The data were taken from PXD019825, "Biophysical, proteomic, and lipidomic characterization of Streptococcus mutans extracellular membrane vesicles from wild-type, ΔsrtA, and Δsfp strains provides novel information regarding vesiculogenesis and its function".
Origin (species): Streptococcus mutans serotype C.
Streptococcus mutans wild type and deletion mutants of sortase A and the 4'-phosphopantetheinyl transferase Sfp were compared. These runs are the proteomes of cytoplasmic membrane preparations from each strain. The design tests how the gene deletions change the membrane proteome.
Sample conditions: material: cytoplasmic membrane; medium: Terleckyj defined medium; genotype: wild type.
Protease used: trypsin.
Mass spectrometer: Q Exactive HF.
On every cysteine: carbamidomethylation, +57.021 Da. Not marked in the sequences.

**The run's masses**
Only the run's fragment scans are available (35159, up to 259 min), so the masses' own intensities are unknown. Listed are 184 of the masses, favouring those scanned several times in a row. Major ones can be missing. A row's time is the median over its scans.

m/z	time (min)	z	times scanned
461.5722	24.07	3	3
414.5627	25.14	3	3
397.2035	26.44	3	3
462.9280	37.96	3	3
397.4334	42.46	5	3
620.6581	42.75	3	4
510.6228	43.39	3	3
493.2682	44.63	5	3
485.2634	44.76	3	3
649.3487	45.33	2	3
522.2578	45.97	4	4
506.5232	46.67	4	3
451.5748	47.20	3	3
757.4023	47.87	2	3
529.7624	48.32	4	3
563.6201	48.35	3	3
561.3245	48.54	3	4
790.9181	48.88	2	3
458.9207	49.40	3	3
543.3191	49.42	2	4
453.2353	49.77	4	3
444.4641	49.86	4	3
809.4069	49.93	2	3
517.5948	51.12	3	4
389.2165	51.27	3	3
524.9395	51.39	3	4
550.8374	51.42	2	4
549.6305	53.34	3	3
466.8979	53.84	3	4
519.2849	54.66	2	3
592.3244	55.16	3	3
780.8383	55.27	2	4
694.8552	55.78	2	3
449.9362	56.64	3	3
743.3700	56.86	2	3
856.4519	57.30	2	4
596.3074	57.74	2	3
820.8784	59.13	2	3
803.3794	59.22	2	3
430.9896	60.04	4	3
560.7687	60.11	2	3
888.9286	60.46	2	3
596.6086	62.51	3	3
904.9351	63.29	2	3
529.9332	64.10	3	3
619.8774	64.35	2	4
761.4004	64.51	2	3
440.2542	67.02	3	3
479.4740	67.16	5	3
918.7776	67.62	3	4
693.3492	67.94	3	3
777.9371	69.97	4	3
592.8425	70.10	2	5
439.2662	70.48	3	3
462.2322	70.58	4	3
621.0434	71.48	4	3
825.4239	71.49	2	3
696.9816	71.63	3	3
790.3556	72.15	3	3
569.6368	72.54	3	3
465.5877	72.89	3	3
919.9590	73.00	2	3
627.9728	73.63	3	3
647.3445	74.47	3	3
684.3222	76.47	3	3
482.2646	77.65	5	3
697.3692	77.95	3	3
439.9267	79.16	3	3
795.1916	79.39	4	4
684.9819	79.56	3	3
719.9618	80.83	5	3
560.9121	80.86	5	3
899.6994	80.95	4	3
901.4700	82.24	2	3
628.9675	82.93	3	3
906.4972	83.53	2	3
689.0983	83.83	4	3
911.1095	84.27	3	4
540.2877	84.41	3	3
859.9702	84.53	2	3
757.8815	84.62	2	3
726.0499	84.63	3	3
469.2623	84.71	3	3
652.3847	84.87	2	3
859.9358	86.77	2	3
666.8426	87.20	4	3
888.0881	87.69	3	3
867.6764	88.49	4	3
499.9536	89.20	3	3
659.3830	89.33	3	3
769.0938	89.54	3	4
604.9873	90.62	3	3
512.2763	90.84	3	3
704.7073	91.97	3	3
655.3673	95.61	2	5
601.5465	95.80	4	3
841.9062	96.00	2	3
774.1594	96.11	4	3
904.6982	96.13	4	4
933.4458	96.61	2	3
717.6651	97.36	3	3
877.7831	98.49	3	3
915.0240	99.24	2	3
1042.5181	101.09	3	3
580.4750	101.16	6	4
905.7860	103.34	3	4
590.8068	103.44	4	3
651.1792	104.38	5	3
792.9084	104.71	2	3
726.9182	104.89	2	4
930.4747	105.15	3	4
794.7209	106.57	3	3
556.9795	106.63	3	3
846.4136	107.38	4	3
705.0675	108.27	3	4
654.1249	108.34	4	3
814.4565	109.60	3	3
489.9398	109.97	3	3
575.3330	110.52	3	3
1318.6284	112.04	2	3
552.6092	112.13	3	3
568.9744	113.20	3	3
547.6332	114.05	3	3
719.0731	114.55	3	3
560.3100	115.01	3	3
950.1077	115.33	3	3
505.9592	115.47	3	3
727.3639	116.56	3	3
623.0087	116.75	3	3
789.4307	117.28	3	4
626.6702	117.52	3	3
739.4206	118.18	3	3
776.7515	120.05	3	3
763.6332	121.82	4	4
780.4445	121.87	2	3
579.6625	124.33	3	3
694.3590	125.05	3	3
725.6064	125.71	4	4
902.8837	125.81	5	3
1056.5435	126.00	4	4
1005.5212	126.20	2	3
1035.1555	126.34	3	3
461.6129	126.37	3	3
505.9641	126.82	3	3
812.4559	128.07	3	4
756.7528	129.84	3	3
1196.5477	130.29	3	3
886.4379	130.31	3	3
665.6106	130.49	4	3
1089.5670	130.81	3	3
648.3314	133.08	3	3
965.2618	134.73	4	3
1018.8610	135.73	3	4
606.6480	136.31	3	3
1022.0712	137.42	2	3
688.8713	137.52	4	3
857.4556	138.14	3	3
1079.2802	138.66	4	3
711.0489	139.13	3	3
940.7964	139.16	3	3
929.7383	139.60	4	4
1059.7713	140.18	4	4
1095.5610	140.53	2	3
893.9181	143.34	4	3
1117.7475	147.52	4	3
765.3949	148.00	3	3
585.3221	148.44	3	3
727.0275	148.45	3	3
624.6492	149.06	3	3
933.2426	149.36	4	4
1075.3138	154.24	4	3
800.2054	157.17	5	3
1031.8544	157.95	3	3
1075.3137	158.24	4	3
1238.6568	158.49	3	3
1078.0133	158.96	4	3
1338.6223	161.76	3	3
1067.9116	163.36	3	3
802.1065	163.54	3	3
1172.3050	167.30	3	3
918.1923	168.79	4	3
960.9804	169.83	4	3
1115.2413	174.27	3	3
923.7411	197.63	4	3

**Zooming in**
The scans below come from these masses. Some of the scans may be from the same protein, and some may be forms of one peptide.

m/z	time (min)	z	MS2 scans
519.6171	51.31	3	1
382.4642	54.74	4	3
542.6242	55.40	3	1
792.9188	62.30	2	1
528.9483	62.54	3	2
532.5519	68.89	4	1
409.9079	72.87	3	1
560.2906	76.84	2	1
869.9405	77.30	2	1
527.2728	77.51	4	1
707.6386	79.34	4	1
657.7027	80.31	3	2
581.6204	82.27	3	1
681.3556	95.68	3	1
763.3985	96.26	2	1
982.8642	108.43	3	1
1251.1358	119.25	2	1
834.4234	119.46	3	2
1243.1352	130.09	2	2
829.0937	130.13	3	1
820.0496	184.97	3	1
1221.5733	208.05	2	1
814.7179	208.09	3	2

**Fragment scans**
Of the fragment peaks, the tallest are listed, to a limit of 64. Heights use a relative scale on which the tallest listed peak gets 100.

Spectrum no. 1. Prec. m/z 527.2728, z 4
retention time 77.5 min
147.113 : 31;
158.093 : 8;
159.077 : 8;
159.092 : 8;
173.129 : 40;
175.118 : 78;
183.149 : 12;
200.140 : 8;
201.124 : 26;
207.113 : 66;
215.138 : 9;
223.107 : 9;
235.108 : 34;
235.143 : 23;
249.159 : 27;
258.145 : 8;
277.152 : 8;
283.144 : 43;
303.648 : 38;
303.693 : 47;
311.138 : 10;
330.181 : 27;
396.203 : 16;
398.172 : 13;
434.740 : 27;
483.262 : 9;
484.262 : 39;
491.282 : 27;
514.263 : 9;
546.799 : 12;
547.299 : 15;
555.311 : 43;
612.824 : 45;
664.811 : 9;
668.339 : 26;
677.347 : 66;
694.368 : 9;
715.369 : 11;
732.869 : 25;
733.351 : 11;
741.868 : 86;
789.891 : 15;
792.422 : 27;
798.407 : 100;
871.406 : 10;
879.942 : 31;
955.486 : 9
Interpreted peaks:
y1 +R	175.118
y4 +TAH	484.262
y7++ +LRD	434.740
y8++ +L	491.282
y9++ +Q	555.311
y10++ +D	612.824
y11++ +E	677.347
y12++ +E	741.868
y13++ +L	798.407
y14++ +Y	879.942
b2 +IS	201.124
y1-NH3	158.093
y9-NH3++	546.799
y11-H2O++	668.339
y12-H2O++	732.869
y12-NH3++	733.351
y13-NH3++	789.891
b3-H2O	330.181
a2	173.129
int. SF-CO	207.113
int. SF	235.108
int. YL-CO	249.159
int. YL	277.152
int. FY-CO	283.144
int. FY	311.138
int. SFY	398.172
y9-NH3++ M+1	547.299
Sequences that fit:
1) ISFYLEEDQLLRDTAHR - 99%
From: Quaternary amine transport ATP-binding protein (IGS65_007385, A0AAX1K1G4)

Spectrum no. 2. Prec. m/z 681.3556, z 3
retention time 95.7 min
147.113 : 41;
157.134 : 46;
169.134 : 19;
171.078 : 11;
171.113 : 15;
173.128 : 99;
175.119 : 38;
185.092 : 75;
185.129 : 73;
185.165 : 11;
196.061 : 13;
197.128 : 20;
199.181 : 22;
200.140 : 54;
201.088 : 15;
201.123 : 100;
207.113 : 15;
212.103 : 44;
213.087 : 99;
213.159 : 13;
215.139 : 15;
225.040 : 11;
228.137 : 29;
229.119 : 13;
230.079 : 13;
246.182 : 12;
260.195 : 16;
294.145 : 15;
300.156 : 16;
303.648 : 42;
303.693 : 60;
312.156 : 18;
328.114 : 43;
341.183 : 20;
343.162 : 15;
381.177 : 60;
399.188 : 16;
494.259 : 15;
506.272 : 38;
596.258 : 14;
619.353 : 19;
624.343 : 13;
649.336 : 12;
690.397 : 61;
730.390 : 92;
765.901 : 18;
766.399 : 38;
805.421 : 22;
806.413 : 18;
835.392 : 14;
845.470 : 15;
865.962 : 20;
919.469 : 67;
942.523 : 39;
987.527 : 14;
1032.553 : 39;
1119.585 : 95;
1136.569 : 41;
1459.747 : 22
Interpreted peaks:
y1 +R	175.119
y4 +SLM	506.272
y5 +I	619.353
y6 +A	690.397
y7 +D	805.421
y8 +N	919.469
y9 +L	1032.553
y10 +S	1119.585
y11++ +K	624.343
y13 +PD	1459.747
y13++	730.390
y14++ +A	765.901
y16++ +SI	865.962
b2 +DP	213.087
b3 +V	312.156
b4 +S	399.188
b3-H2O	294.145
b4-H2O	381.177
b5-H2O	494.259
a2	185.092
int. IA-CO	157.134
int. PV-CO	169.134
int. SI-CO	173.128
int. IA	185.129
int. PV	197.128
int. SI	201.123
int. ND	230.079
int. DAI	300.156
int. PDK	341.183
int. LND	343.162
Sequences that fit:
1) DPVSIAPDKSLNDAISLMR - 99%
From: Quaternary amine transport ATP-binding protein (IGS65_007385, A0AAX1K1G4)

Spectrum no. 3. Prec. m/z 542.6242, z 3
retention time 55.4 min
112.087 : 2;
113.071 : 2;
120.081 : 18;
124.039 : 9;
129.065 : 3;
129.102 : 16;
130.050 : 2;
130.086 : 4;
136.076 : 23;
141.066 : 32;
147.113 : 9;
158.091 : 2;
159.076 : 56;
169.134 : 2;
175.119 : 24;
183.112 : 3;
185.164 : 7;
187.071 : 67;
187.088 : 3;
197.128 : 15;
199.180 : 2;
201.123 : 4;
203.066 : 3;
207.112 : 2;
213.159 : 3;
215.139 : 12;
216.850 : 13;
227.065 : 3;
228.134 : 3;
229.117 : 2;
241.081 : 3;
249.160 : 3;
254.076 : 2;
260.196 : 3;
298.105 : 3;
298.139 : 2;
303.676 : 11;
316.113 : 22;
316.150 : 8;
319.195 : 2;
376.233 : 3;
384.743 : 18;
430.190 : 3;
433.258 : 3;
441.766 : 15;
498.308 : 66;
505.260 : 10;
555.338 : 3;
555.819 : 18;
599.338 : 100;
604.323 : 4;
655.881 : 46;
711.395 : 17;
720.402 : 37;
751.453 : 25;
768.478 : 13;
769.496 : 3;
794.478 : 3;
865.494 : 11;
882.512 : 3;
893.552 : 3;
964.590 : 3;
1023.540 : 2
Interpreted peaks:
y1 +R	175.119
y6	768.478
y6++	384.743
y7 +N	882.512
y7++	441.766
y8++ +L	498.308
y9++ +D	555.819
y10++ +S	599.338
y11++ +I	655.881
y12++ +E	720.402
b2 +GE	187.071
b3 +E	316.113
y1-NH3	158.091
y4-NH3	555.338
y6-NH3	751.453
y6-NH3++	376.233
y7-NH3	865.494
y7-NH3++	433.258
y12-H2O++	711.395
b3-H2O	298.105
a2	159.076
int. PV-CO	169.134
int. IS-H2O	183.112
int. PV	197.128
int. IS	201.123
int. SD	203.066
int. LN	228.134
int. DL	229.117
int. ISD-H2O	298.139
int. ISD	316.150
int. SDLN	430.190
R-NH3 immonium	112.087
Sequences that fit:
1) GEEISDLNPVQLRR - 99%
From: Quaternary amine transport ATP-binding protein (IGS65_007385, A0AAX1K1G4)

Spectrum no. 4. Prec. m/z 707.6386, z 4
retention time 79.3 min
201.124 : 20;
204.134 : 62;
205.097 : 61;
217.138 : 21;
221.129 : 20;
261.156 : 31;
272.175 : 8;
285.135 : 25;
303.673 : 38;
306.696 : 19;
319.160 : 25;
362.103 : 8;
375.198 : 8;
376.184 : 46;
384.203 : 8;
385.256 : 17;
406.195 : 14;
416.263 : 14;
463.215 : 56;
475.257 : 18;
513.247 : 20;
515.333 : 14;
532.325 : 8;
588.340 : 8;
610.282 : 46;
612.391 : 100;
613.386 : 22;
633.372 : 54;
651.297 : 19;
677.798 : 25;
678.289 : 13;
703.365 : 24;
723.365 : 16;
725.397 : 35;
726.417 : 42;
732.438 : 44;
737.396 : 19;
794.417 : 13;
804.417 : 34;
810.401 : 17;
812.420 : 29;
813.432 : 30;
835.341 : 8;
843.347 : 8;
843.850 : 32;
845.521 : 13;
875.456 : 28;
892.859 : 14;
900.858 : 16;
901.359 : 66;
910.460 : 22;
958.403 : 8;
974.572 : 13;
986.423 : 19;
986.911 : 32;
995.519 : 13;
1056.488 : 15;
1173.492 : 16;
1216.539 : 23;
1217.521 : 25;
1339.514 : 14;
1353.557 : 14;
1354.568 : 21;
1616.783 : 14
Interpreted peaks:
y3 +QLR	416.263
y4 +V	515.333
y5 +P	612.391
y5++	306.696
y6 +N	726.417
a2	217.138
Sequences that fit:
1) MLKPSN[Deamidated]GKIFIKGEEISDLNPVQLR - 55%
From: Quaternary amine transport ATP-binding protein (IGS65_007385, A0AAX1K1G4), if the peptide is right

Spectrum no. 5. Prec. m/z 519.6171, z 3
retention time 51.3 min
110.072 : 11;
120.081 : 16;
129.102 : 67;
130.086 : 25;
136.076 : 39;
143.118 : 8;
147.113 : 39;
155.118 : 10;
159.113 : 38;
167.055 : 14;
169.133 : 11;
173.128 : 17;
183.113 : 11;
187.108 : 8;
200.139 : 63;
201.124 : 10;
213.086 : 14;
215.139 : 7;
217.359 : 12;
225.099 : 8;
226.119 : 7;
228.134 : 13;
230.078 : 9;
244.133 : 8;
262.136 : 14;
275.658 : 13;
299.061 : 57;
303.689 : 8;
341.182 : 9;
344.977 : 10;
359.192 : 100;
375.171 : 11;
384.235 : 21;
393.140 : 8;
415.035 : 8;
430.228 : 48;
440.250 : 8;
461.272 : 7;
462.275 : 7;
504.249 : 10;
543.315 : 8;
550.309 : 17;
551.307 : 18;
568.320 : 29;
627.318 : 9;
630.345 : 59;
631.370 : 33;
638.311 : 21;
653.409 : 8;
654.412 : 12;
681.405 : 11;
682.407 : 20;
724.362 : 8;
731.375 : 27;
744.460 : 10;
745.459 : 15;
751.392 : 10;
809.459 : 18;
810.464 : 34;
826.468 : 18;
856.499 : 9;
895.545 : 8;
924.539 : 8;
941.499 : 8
Interpreted peaks:
y1 +K	147.113
y2 +D	262.136
y3 +P	359.192
y4 +A	430.228
y5 +I	543.315
y6 +S	630.345
y8 +PV	826.468
y9 +D	941.499
b2 +NI	228.134
b3 +M[Oxidation]	375.171
b6 +LKD	731.375
y1-H2O	129.102
y1-NH3	130.086
y2-H2O	244.133
y3-H2O	341.182
a2	200.139
int. KDPV	440.250
int. M[Oxidation]LKD	504.249
Sequences that fit:
1) NIM[Oxidation]LKDPVSIAPDK - 99%
From: Quaternary amine transport ATP-binding protein (IGS65_007385, A0AAX1K1G4)

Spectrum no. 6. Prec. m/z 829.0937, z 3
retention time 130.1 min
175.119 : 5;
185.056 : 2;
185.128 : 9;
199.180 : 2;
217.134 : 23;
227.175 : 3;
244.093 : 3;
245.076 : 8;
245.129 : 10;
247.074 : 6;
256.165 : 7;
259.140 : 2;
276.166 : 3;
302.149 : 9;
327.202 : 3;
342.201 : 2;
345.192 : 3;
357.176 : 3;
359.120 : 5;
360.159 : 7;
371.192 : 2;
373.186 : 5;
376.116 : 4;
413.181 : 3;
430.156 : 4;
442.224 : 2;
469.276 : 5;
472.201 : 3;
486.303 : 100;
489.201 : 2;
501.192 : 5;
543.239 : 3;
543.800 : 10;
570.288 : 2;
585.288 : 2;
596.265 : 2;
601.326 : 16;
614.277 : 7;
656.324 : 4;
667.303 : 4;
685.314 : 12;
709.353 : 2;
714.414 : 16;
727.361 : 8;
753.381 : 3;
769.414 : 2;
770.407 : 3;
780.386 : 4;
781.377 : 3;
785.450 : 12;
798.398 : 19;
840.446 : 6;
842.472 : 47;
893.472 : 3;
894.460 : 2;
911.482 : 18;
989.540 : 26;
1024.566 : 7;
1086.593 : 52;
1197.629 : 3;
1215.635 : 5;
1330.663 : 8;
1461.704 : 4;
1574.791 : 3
Interpreted peaks:
y1 +R	175.119
y2 +T	276.166
y4 +PI	486.303
y5 +D	601.326
y6 +L	714.414
y7 +A	785.450
y8 +G	842.472
y9 +F	989.540
y10 +P	1086.593
y10++	543.800
y11 +E	1215.635
y12 +D	1330.663
y13 +M	1461.704
y14 +L	1574.791
b2 +AL	185.128
b3 +A	256.165
b4 +A	327.202
b6 +DQ	570.288
b7 +D	685.314
b8 +I	798.398
b9 +I	911.482
b10 +L	1024.566
y2-NH3	259.140
y4-NH3	469.276
y11-H2O	1197.629
b7-H2O	667.303
b8-H2O	780.386
b8-NH3	781.377
b9-H2O	893.472
b9-NH3	894.460
a8	770.407
int. II-CO	199.180
int. PF-CO	217.134
int. II	227.175
int. DQ	244.093
int. DE	245.076
int. PF	245.129
int. MD	247.074
int. PFG	302.149
int. DII	342.201
int. QDI	357.176
int. DQD	359.120
int. LMD	360.159
int. LAAD	371.192
int. PFGA	373.186
int. MDE	376.116
int. ADQD	430.156
int. DQDI	472.201
int. LMDE	489.201
Sequences that fit:
1) ALAADQDIILMDEPFGALDPITR - 99%
From: Quaternary amine transport ATP-binding protein (IGS65_007385, A0AAX1K1G4)

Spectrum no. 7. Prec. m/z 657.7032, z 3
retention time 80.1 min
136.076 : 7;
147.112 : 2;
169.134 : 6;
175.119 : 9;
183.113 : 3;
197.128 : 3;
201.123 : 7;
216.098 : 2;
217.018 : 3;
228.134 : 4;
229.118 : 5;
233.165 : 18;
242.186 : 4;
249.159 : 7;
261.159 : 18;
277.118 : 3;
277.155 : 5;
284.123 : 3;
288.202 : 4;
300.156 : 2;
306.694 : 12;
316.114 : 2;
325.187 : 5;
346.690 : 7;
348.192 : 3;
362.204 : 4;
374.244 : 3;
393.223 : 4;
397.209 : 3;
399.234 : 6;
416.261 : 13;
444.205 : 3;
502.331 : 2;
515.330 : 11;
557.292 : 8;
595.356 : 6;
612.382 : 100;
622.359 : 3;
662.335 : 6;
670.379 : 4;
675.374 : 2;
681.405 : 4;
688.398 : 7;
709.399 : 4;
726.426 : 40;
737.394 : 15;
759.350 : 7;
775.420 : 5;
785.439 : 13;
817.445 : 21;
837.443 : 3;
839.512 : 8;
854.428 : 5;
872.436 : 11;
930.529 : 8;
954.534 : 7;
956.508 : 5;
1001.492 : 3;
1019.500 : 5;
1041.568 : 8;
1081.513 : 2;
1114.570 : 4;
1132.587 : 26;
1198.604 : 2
Interpreted peaks:
y1 +R	175.119
y2 +L	288.202
y3 +Q	416.261
y4 +V	515.330
y5 +P	612.382
y5++	306.694
y6 +N	726.426
y7 +L	839.512
y8 +D	954.534
y9 +S	1041.568
b2 +IF	261.159
b3 +I	374.244
b6 +KGE	688.398
b7 +E	817.445
b8 +I	930.529
b10 +SD	1132.587
y3-NH3	399.234
y5-NH3	595.356
y6-NH3	709.399
b10-H2O	1114.570
a2	233.165
int. PV-CO	169.134
int. IS-H2O	183.113
int. PV	197.128
int. IS	201.123
int. LN	228.134
int. DL	229.118
int. IK	242.186
int. GEE	316.114
int. LNP	325.187
int. KGEE	444.205
Sequences that fit:
1) IFIKGEEISDLNPVQLR - 99%
From: Quaternary amine transport ATP-binding protein (IGS65_007385, A0AAX1K1G4)

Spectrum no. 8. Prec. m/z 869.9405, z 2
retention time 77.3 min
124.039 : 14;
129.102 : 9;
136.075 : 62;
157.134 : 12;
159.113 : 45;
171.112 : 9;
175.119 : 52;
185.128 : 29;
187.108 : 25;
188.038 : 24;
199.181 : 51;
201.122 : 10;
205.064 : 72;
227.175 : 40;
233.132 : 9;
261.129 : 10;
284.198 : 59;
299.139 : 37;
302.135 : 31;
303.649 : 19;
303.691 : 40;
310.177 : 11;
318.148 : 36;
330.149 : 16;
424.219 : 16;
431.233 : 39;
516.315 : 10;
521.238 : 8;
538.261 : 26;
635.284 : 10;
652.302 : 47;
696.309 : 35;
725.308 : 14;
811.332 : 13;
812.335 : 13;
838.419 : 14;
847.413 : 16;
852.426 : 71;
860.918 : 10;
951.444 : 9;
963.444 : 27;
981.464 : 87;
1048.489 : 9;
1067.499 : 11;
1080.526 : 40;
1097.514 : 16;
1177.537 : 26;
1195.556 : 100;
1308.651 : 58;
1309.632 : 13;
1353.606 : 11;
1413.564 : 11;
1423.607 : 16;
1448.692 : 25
Interpreted peaks:
y2 +YK	310.177
y3 +N	424.219
y4 +N	538.261
y5 +N	652.302
y7 +SL	852.426
y8 +E	981.464
y9 +V	1080.526
y10 +D	1195.556
y11 +I	1308.651
b2 +LL	227.175
b3 +G	284.198
b4 +M[Oxidation]	431.233
y1-H2O	129.102
y4-NH3	521.238
y5-NH3	635.284
y8-H2O	963.444
y10-H2O	1177.537
a2	199.181
parent-H2O++	860.918
int. LG	171.112
int. SL	201.122
int. GM[Oxidation]	205.064
int. M[Oxidation]I-CO	233.132
int. M[Oxidation]I	261.129
int. LGM[Oxidation]	318.148
Y immonium	136.075
Sequences that fit:
1) LLGM[Oxidation]IDVESLNNNYK - 99%
From: Quaternary amine transport ATP-binding protein (IGS65_007385, A0AAX1K1G4)

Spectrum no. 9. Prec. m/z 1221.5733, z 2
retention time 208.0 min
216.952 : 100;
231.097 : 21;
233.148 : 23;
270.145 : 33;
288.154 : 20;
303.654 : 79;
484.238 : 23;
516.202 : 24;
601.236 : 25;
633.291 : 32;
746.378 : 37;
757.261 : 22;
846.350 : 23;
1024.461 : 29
Interpreted peaks:
y2 +TL	233.148
b3 +SSL	288.154
b6 +VDM	633.291
b7 +L	746.378
b9 +YD	1024.461
b3-H2O	270.145
b5-H2O	484.238
int. TE	231.097
Sequences that fit:
1) SSLVDMLYDIIWGNQDTEETL - 90%
From: Quaternary amine transport ATP-binding protein (IGS65_007385, A0AAX1K1G4)

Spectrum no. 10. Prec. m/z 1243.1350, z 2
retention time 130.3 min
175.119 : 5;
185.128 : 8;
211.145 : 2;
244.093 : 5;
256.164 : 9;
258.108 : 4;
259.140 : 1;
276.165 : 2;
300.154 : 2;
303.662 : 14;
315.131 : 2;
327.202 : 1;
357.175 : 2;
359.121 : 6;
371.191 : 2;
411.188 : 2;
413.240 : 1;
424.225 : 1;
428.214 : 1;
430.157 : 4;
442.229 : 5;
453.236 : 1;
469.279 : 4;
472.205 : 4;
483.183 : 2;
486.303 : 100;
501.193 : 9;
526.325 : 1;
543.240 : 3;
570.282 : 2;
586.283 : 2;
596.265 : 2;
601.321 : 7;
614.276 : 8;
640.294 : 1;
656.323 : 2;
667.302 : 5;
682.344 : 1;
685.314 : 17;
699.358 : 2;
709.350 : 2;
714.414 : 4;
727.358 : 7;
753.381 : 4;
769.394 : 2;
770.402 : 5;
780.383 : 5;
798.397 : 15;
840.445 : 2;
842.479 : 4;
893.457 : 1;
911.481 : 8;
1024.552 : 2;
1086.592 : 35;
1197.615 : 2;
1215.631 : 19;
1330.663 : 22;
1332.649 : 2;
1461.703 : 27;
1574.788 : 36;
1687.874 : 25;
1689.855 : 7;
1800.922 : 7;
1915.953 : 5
Same neutral mass as scan 6, at another charge and at about the same time. Recurring here: scan 6's y4, y6, y8, y10, y11, y12, y13 and y14.
Interpreted peaks:
y1 +R	175.119
y2 +T	276.165
y4 +PI	486.303
y6 +LD	714.414
y8 +GA	842.479
y10 +PF	1086.592
y11 +E	1215.631
y12 +D	1330.663
y13 +M	1461.703
y14 +L	1574.788
y15 +I	1687.874
b2 +AL	185.128
b3 +A	256.164
b4 +A	327.202
b5 +D	442.229
b6 +Q	570.282
b7 +D	685.314
b8 +I	798.397
b9 +I	911.481
y2-NH3	259.140
y4-NH3	469.279
y11-H2O	1197.615
b7-H2O	667.302
b8-H2O	780.383
a8	770.402
int. PI	211.145
int. DQ	244.093
int. AAD	258.108
int. ALD	300.154
int. ADQ	315.131
int. QDI	357.175
int. DQD	359.121
int. LAAD	371.191
int. ADQD	430.157
int. DQDI	472.205
Sequences that fit:
1) ALAADQDIILMDEPFGALDPITR - 99%
From: Quaternary amine transport ATP-binding protein (IGS65_007385, A0AAX1K1G4)

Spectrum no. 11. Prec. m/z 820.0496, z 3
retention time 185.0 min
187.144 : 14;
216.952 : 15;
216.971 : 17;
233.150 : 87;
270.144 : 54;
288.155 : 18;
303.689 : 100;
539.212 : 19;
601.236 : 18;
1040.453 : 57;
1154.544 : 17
Compared with scan 9, the neutral mass is about 15.99 Da heavier. Recurring here: scan 9's b3 and y2. Shifted by that mass: that scan's b9 to 1040.453.
Interpreted peaks:
y2 +TL	233.150
b3 +SSL	288.155
b9	1040.453
b3-H2O	270.144
Sequences that fit:
1) SSLVDM[Oxidation]LYDIIWGNQDTEETL - 60%
From: Quaternary amine transport ATP-binding protein (IGS65_007385, A0AAX1K1G4), if the peptide is right

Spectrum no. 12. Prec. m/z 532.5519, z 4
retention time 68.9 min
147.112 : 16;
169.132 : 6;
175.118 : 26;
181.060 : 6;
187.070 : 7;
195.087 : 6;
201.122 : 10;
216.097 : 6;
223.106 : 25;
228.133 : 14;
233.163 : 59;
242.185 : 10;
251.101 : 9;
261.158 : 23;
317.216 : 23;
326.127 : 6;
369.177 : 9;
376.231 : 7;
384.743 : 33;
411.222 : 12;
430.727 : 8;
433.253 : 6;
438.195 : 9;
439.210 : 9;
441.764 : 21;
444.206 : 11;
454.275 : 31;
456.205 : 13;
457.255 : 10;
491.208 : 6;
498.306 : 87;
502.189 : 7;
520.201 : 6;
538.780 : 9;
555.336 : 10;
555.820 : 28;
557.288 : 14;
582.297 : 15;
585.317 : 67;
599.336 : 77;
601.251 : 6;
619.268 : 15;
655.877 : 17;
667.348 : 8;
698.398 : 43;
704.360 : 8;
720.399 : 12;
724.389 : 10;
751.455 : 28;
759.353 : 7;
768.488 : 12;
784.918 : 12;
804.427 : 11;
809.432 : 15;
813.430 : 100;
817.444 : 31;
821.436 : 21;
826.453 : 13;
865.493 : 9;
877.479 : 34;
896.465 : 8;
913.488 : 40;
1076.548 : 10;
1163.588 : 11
Relative to scan 7, the neutral mass is about 156.09 Da heavier. Shared peaks include that scan's b2, b7 and y1. Shifted by that mass, divided by the ion's charge: that scan's y5++ to 384.743 (y6++ here).
Interpreted peaks:
y1 +R	175.118
y6++	384.743
y7++ +N	441.764
y8++ +L	498.306
y9++ +D	555.820
y10++ +S	599.336
y11++ +I	655.877
y12++ +E	720.399
y13++ +E	784.918
y14++ +G	813.430
y15++ +K	877.479
y15+++	585.317
b2 +IF	261.158
b7	817.444
y4-NH3	555.336
y6-NH3	751.455
y6-NH3++	376.231
y7-NH3	865.493
y7-NH3++	433.253
y14-H2O++	804.427
b8-NH3++	457.255
a2	233.163
int. GE	187.070
int. IS	201.122
int. LN	228.133
int. IK	242.185
int. KGEE	444.206
Sequences that fit:
1) IFIKGEEISDLNPVQLRR - 99%
From: Quaternary amine transport ATP-binding protein (IGS65_007385, A0AAX1K1G4)

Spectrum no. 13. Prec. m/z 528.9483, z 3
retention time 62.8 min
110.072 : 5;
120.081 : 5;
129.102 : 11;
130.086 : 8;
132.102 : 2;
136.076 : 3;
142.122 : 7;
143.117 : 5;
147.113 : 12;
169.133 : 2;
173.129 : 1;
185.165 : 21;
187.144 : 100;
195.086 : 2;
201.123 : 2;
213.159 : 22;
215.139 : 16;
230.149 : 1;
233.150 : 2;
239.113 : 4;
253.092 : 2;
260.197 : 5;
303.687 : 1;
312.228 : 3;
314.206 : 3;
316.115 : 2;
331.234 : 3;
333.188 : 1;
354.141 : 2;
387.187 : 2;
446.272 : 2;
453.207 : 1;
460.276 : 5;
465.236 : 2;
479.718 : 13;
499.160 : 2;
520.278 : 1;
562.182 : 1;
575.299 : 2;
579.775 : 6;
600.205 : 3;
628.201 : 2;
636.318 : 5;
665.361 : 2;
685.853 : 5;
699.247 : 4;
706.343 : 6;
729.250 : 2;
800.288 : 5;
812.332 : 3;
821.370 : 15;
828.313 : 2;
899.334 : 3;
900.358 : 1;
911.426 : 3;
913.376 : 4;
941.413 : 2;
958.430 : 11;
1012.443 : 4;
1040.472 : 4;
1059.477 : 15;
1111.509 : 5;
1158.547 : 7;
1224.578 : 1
Interpreted peaks:
y1 +K	147.113
y2 +L	260.197
y3 +A	331.234
y4 +E	460.276
y5 +D	575.299
y6 +M	706.343
y7 +D	821.370
y8 +H	958.430
y8++	479.718
y9 +T	1059.477
y10 +V	1158.547
y10++	579.775
y11++ +L	636.318
y12++ +V	685.853
b2 +TI	215.139
b3 +V	314.206
y1-H2O	129.102
y1-NH3	130.086
a2	187.144
int. VT-CO	173.129
int. IV-CO	185.165
int. VT	201.123
int. IV	213.159
int. TH	239.113
int. HD	253.092
int. VLV	312.228
int. DEA	316.115
int. THD	354.141
int. VTHD	453.207
int. HDMD	499.160
H immonium	110.072
Sequences that fit:
1) TIVLVTHDMDEALK - 99%
From: Quaternary amine transport ATP-binding protein (IGS65_007385, A0AAX1K1G4)

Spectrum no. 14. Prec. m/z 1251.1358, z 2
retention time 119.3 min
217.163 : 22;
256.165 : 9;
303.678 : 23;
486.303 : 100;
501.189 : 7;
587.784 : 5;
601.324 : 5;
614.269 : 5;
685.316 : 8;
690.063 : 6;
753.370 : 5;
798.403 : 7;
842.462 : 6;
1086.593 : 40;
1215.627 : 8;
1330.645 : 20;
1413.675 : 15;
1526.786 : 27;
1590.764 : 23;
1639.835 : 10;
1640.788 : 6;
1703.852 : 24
Compared with scan 6, this peptide measures about 16.00 Da heavier. The peaks in common include scan 6's b7, b8, y4, y5, y8, y10, y11 and y12. Shifted by that mass: scan 6's y14 to 1590.764.
Interpreted peaks:
y4	486.303
y5 +D	601.324
y8 +GAL	842.462
y10 +PF	1086.593
y11 +E	1215.627
y12 +D	1330.645
y14 +LM[Oxidation]	1590.764
y15 +I	1703.852
b3 +ALA	256.165
b7	685.316
b8 +I	798.403
Sequences that fit:
1) ALAADQDIILM[Oxidation]DEPFGALDPITR - 90%
From: Quaternary amine transport ATP-binding protein (IGS65_007385, A0AAX1K1G4)

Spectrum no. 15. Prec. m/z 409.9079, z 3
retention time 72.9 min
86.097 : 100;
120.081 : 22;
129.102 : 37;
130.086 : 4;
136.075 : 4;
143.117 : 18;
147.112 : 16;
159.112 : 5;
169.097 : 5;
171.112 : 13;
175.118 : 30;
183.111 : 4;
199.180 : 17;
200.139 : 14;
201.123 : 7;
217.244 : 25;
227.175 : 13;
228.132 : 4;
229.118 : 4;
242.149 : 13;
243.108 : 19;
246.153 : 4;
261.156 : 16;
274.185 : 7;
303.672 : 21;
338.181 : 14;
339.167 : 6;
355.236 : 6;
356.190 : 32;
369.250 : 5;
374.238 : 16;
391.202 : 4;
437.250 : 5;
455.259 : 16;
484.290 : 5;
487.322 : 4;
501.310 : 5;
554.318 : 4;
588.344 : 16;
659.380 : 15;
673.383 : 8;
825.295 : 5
Interpreted peaks:
y1 +K	147.112
y2 +N	261.156
y3 +L	374.238
y4 +I	487.322
y6 +AD	673.383
b2 +QN	243.108
b3 +L	356.190
b4 +V	455.259
y1-H2O	129.102
y1-NH3	130.086
y9-NH3++	484.290
b3-H2O	338.181
b3-NH3	339.167
b4-H2O	437.250
int. VA-CO	143.117
int. VA	171.112
int. IL-CO	199.180
int. NL-CO	200.139
int. DI-CO	201.123
int. IL	227.175
int. NL	228.132
int. DI	229.118
L/I immonium	86.097
Sequences that fit:
1) QNLVVADILNK with an M+1 precursor - 99%
From: Quaternary amine transport ATP-binding protein (IGS65_007385, A0AAX1K1G4)

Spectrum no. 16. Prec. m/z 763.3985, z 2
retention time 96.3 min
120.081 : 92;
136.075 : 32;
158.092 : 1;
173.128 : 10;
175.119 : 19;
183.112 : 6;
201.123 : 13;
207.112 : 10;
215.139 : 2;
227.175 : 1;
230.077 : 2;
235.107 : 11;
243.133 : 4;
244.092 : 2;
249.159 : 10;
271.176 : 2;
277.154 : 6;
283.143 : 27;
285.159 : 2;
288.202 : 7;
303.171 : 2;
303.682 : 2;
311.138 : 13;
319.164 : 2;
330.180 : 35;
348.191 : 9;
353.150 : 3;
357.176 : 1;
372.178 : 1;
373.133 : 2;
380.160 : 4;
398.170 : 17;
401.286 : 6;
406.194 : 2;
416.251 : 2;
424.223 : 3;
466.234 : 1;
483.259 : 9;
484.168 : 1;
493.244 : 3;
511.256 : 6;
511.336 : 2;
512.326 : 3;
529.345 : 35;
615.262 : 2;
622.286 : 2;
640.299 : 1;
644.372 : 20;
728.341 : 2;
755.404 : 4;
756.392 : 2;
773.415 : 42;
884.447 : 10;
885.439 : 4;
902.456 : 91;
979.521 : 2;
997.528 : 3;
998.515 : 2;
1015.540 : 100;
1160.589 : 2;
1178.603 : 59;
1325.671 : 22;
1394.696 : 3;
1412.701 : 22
Interpreted peaks:
y1 +R	175.119
y2 +L	288.202
y3 +L	401.286
y4 +Q	529.345
y5 +D	644.372
y6 +E	773.415
y7 +E	902.456
y8 +L	1015.540
y9 +Y	1178.603
y10 +F	1325.671
y11 +S	1412.701
b2 +IS	201.123
b3 +F	348.191
b4 +Y	511.256
y1-NH3	158.092
y2-NH3	271.176
y4-H2O	511.336
y6-H2O	755.404
y6-NH3	756.392
y7-H2O	884.447
y8-H2O	997.528
y8-NH3	998.515
y9-H2O	1160.589
y11-H2O	1394.696
b2-H2O	183.112
b3-H2O	330.180
b4-H2O	493.244
a2	173.128
a4	483.259
int. SF-CO	207.112
int. LE-CO	215.139
int. LL	227.175
int. SF	235.107
int. LE	243.133
int. DQ	244.092
int. YL-CO	249.159
int. YL	277.154
int. FY-CO	283.143
int. FY	311.138
int. DQL	357.176
int. LEE	372.178
int. EDQ	373.133
int. SFY-H2O	380.160
int. SFY	398.170
int. YLE	406.194
int. FYL	424.223
F immonium	120.081
Y immonium	136.075
Sequences that fit:
1) ISFYLEEDQLLR - 99%
From: Quaternary amine transport ATP-binding protein (IGS65_007385, A0AAX1K1G4)

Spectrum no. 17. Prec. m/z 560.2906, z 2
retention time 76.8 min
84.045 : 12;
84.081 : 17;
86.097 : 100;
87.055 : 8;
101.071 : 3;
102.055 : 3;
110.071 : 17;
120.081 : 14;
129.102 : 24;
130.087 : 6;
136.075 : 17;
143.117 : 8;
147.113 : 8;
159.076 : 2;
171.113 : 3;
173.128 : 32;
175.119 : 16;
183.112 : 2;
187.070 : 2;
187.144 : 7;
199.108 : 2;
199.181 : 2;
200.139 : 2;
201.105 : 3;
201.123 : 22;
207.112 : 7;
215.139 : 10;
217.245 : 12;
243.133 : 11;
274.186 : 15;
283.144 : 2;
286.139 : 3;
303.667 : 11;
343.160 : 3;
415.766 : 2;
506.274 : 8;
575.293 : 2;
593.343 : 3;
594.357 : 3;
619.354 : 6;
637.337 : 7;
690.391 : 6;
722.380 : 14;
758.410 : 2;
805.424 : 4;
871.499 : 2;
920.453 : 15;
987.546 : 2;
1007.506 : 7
Compared with scan 2, the neutral mass is about 922.48 Da lighter. The peaks in common include scan 2's y1, y4, y5, y6 and y7.
Interpreted peaks:
y1 +R	175.119
y4 +SLM	506.274
y5 +I	619.354
y6 +A	690.391
y7 +D	805.424
b2 +SL	201.123
b2-H2O	183.112
a2	173.128
int. LND	343.160
L/I immonium	86.097
N immonium	87.055
Sequences that fit:
1) SLNDAISLMR - 90%
From: Quaternary amine transport ATP-binding protein (IGS65_007385, A0AAX1K1G4)

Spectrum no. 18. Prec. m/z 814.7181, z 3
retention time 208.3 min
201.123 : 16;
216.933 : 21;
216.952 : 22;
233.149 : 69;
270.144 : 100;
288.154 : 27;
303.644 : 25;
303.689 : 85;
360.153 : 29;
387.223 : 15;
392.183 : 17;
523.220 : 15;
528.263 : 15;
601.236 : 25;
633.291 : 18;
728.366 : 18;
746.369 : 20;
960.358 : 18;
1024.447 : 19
Same neutral mass as scan 9, at another charge and at about the same time. The peaks in common include scan 9's b3, b6, b7 and y2.
Interpreted peaks:
y2 +TL	233.149
b3 +SSL	288.154
b4 +V	387.223
b6 +DM	633.291
b7 +L	746.369
b3-H2O	270.144
b7-H2O	728.366
int. SL	201.123
int. LYD	392.183
int. DMLY	523.220
Sequences that fit:
1) SSLVDMLYDIIWGNQDTEETL - 90%
From: Quaternary amine transport ATP-binding protein (IGS65_007385, A0AAX1K1G4)

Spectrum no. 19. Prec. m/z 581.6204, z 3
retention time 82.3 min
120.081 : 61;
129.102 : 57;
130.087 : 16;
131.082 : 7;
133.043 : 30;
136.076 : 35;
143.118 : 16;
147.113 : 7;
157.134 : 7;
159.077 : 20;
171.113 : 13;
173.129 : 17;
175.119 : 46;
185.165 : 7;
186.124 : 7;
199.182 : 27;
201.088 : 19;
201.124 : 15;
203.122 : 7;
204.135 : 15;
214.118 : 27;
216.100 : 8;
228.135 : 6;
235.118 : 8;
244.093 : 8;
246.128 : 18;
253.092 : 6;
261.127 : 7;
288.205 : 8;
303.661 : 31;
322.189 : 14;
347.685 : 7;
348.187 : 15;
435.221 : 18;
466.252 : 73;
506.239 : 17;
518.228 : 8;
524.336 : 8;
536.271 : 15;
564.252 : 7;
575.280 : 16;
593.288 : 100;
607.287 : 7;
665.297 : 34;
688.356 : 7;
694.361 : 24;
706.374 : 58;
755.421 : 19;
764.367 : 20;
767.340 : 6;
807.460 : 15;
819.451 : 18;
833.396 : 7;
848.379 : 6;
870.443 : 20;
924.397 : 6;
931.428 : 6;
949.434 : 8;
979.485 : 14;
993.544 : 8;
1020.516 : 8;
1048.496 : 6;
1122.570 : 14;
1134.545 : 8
Interpreted peaks:
y1 +K	147.113
y2 +G	204.135
y4 +GS	348.187
y5 +S	435.221
y6 +T	536.271
y7 +G	593.288
y8 +I	706.374
y9 +L	819.451
y10 +C	979.485
b2 +IM[Oxidation]	261.127
b5 +AGE	518.228
b6 +F	665.297
b7 +V	764.367
b8 +C	924.397
y1-H2O	129.102
y1-NH3	130.087
y2-H2O	186.124
y7-H2O	575.280
y8-H2O	688.356
F immonium	120.081
C(cam) immonium	133.043
Sequences that fit:
1) IM[Oxidation]AGEFVCLIGTSGSGK - 99%
From: Quaternary amine transport ATP-binding protein (IGS65_007385, A0AAX1K1G4)

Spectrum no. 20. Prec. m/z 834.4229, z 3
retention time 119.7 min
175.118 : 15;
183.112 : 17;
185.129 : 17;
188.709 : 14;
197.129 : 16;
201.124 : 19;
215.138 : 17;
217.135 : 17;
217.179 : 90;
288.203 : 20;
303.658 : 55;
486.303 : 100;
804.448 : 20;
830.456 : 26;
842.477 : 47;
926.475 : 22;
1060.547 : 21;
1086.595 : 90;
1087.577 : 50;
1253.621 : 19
Same neutral mass as scan 14, at another charge and at about the same time. Shared peaks include that scan's y4, y8 and y10.
Interpreted peaks:
y1 +R	175.118
y4 +PIT	486.303
y8	842.477
y10 +PF	1086.595
b2 +AL	185.129
Sequences that fit:
1) ALAADQDIILM[Oxidation]DEPFGALDPITR - 60%
From: Quaternary amine transport ATP-binding protein (IGS65_007385, A0AAX1K1G4), if the peptide is right

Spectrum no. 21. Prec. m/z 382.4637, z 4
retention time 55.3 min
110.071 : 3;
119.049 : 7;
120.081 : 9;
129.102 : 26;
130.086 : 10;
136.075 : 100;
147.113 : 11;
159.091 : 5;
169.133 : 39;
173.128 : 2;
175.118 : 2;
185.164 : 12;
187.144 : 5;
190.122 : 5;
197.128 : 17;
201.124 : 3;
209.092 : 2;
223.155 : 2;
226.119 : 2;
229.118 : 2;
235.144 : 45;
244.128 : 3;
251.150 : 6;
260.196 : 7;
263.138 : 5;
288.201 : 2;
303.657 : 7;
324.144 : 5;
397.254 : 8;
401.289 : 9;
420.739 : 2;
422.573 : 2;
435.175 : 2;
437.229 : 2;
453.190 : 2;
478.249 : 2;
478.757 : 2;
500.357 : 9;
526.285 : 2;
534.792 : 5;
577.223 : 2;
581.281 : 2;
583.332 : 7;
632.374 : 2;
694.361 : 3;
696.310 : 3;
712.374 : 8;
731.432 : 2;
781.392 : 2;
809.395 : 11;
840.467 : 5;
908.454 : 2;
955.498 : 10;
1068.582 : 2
Interpreted peaks:
y1 +K	147.113
y2 +L	260.196
y3 +H	397.254
y4 +W	583.332
y5 +E	712.374
y6 +K	840.467
y6++	420.739
y7 +D	955.498
y7++	478.249
y8 +I	1068.582
y8++	534.792
b2 +YV	263.138
y1-H2O	129.102
y1-NH3	130.086
y5-H2O	694.361
y8-NH3++	526.285
a2	235.144
int. VP-CO	169.133
int. VP	197.128
int. ID-CO	201.124
int. HL-CO	223.155
int. ID	229.118
int. DK	244.128
int. HL	251.150
int. WH	324.144
int. WHL	437.229
int. KEWH	581.281
H immonium	110.071
Y immonium	136.075
W immonium	159.091
Sequences that fit:
1) YVPVIDKEWHLK - 99%
From: Quaternary amine transport ATP-binding protein (IGS65_007385, A0AAX1K1G4)

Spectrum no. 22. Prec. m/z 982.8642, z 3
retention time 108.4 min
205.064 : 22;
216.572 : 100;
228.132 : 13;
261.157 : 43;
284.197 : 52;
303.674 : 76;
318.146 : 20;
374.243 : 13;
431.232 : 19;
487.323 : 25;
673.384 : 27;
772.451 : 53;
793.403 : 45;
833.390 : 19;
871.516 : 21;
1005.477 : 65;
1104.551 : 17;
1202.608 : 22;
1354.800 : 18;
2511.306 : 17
Interpreted peaks:
y2 +NK	261.157
y3 +L	374.243
y4 +I	487.323
y6 +AD	673.384
y7 +V	772.451
y8 +V	871.516
y12	1354.800
b3 +LLG	284.197
b4 +M[Oxidation]	431.232
int. LGM[Oxidation]	318.146
Sequences that fit:
1) LLGM[Oxidation]IDVESLNNNYKQNLVVADILNK - 90%
From: Quaternary amine transport ATP-binding protein (IGS65_007385, A0AAX1K1G4)

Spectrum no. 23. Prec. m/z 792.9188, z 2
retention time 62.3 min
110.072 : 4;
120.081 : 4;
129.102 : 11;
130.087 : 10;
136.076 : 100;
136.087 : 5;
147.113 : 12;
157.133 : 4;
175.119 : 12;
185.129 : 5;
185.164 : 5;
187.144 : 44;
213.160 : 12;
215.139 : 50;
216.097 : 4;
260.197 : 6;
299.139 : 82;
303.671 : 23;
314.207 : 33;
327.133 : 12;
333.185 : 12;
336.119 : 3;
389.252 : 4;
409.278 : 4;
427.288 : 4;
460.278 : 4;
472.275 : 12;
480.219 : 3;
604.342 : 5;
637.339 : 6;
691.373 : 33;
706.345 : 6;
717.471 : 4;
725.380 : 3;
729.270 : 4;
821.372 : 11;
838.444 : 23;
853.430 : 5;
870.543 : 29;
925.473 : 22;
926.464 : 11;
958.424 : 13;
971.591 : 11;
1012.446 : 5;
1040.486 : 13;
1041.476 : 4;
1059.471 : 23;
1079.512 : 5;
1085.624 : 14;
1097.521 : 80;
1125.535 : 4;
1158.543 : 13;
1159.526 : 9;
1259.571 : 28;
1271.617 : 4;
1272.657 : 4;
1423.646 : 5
The same neutral mass as scan 13, at another charge and at about the same time. Recurring here: scan 13's y1, y2, y4, y6, y7, y8, y9 and y10.
Interpreted peaks:
y1 +K	147.113
y2 +L	260.197
y4 +EA	460.278
y6 +MD	706.345
y7 +D	821.372
y8 +H	958.424
y9 +T	1059.471
y10 +V	1158.543
y11 +L	1271.617
b2 +TI	215.139
b3 +V	314.207
b4 +L	427.288
y1-H2O	129.102
y1-NH3	130.087
y9-H2O	1041.476
b4-H2O	409.278
a2	187.144
H immonium	110.072
Sequences that fit:
1) TIVLVTHDMDEALK - 99%
From: Quaternary amine transport ATP-binding protein (IGS65_007385, A0AAX1K1G4)

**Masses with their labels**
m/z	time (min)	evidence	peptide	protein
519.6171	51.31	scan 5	NIM[Oxidation]LKDPVSIAPDK	Quaternary amine transport ATP-binding protein (A0AAX1K1G4)
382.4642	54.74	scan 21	YVPVIDKEWHLK	Quaternary amine transport ATP-binding protein (A0AAX1K1G4)
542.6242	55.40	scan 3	GEEISDLNPVQLRR	Quaternary amine transport ATP-binding protein (A0AAX1K1G4)
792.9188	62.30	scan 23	TIVLVTHDMDEALK	Quaternary amine transport ATP-binding protein (A0AAX1K1G4)
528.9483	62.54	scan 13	TIVLVTHDMDEALK	Quaternary amine transport ATP-binding protein (A0AAX1K1G4)
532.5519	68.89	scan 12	IFIKGEEISDLNPVQLRR	Quaternary amine transport ATP-binding protein (A0AAX1K1G4)
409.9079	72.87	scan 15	QNLVVADILNK with an M+1 precursor	Quaternary amine transport ATP-binding protein (A0AAX1K1G4)
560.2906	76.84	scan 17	SLNDAISLMR	Quaternary amine transport ATP-binding protein (A0AAX1K1G4)
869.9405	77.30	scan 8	LLGM[Oxidation]IDVESLNNNYK	Quaternary amine transport ATP-binding protein (A0AAX1K1G4)
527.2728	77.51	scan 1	ISFYLEEDQLLRDTAHR	Quaternary amine transport ATP-binding protein (A0AAX1K1G4)
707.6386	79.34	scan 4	MLKPSN[Deamidated]GKIFIKGEEISDLNPVQLR (uncertain)	Quaternary amine transport ATP-binding protein (A0AAX1K1G4), if the peptide is right
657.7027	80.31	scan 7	IFIKGEEISDLNPVQLR	Quaternary amine transport ATP-binding protein (A0AAX1K1G4)
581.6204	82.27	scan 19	IM[Oxidation]AGEFVCLIGTSGSGK	Quaternary amine transport ATP-binding protein (A0AAX1K1G4)
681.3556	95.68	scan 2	DPVSIAPDKSLNDAISLMR	Quaternary amine transport ATP-binding protein (A0AAX1K1G4)
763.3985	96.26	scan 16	ISFYLEEDQLLR	Quaternary amine transport ATP-binding protein (A0AAX1K1G4)
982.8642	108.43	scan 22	LLGM[Oxidation]IDVESLNNNYKQNLVVADILNK	Quaternary amine transport ATP-binding protein (A0AAX1K1G4)
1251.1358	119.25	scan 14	ALAADQDIILM[Oxidation]DEPFGALDPITR	Quaternary amine transport ATP-binding protein (A0AAX1K1G4)
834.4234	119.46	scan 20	ALAADQDIILM[Oxidation]DEPFGALDPITR (uncertain)	Quaternary amine transport ATP-binding protein (A0AAX1K1G4), if the peptide is right
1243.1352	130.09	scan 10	ALAADQDIILMDEPFGALDPITR	Quaternary amine transport ATP-binding protein (A0AAX1K1G4)
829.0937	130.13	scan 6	ALAADQDIILMDEPFGALDPITR	Quaternary amine transport ATP-binding protein (A0AAX1K1G4)
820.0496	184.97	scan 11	SSLVDM[Oxidation]LYDIIWGNQDTEETL (uncertain)	Quaternary amine transport ATP-binding protein (A0AAX1K1G4), if the peptide is right
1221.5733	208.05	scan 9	SSLVDMLYDIIWGNQDTEETL	Quaternary amine transport ATP-binding protein (A0AAX1K1G4)
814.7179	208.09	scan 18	SSLVDMLYDIIWGNQDTEETL	Quaternary amine transport ATP-binding protein (A0AAX1K1G4)

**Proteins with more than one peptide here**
- Scans 1, 2, 3, 5, 6, 7, 8, 9, 10, 12, 13, 14, 15, 16, 17, 18, 19, 21, 22 and 23: 16 peptides of Quaternary amine transport ATP-binding protein (IGS65_007385, A0AAX1K1G4). These scans cover residues 29-45, 63-80, 153-175, 192-205, 257-280, 296-338, 346-357 and 363-383 of its 383 residues. Scans 4, 11 and 20 may belong here too.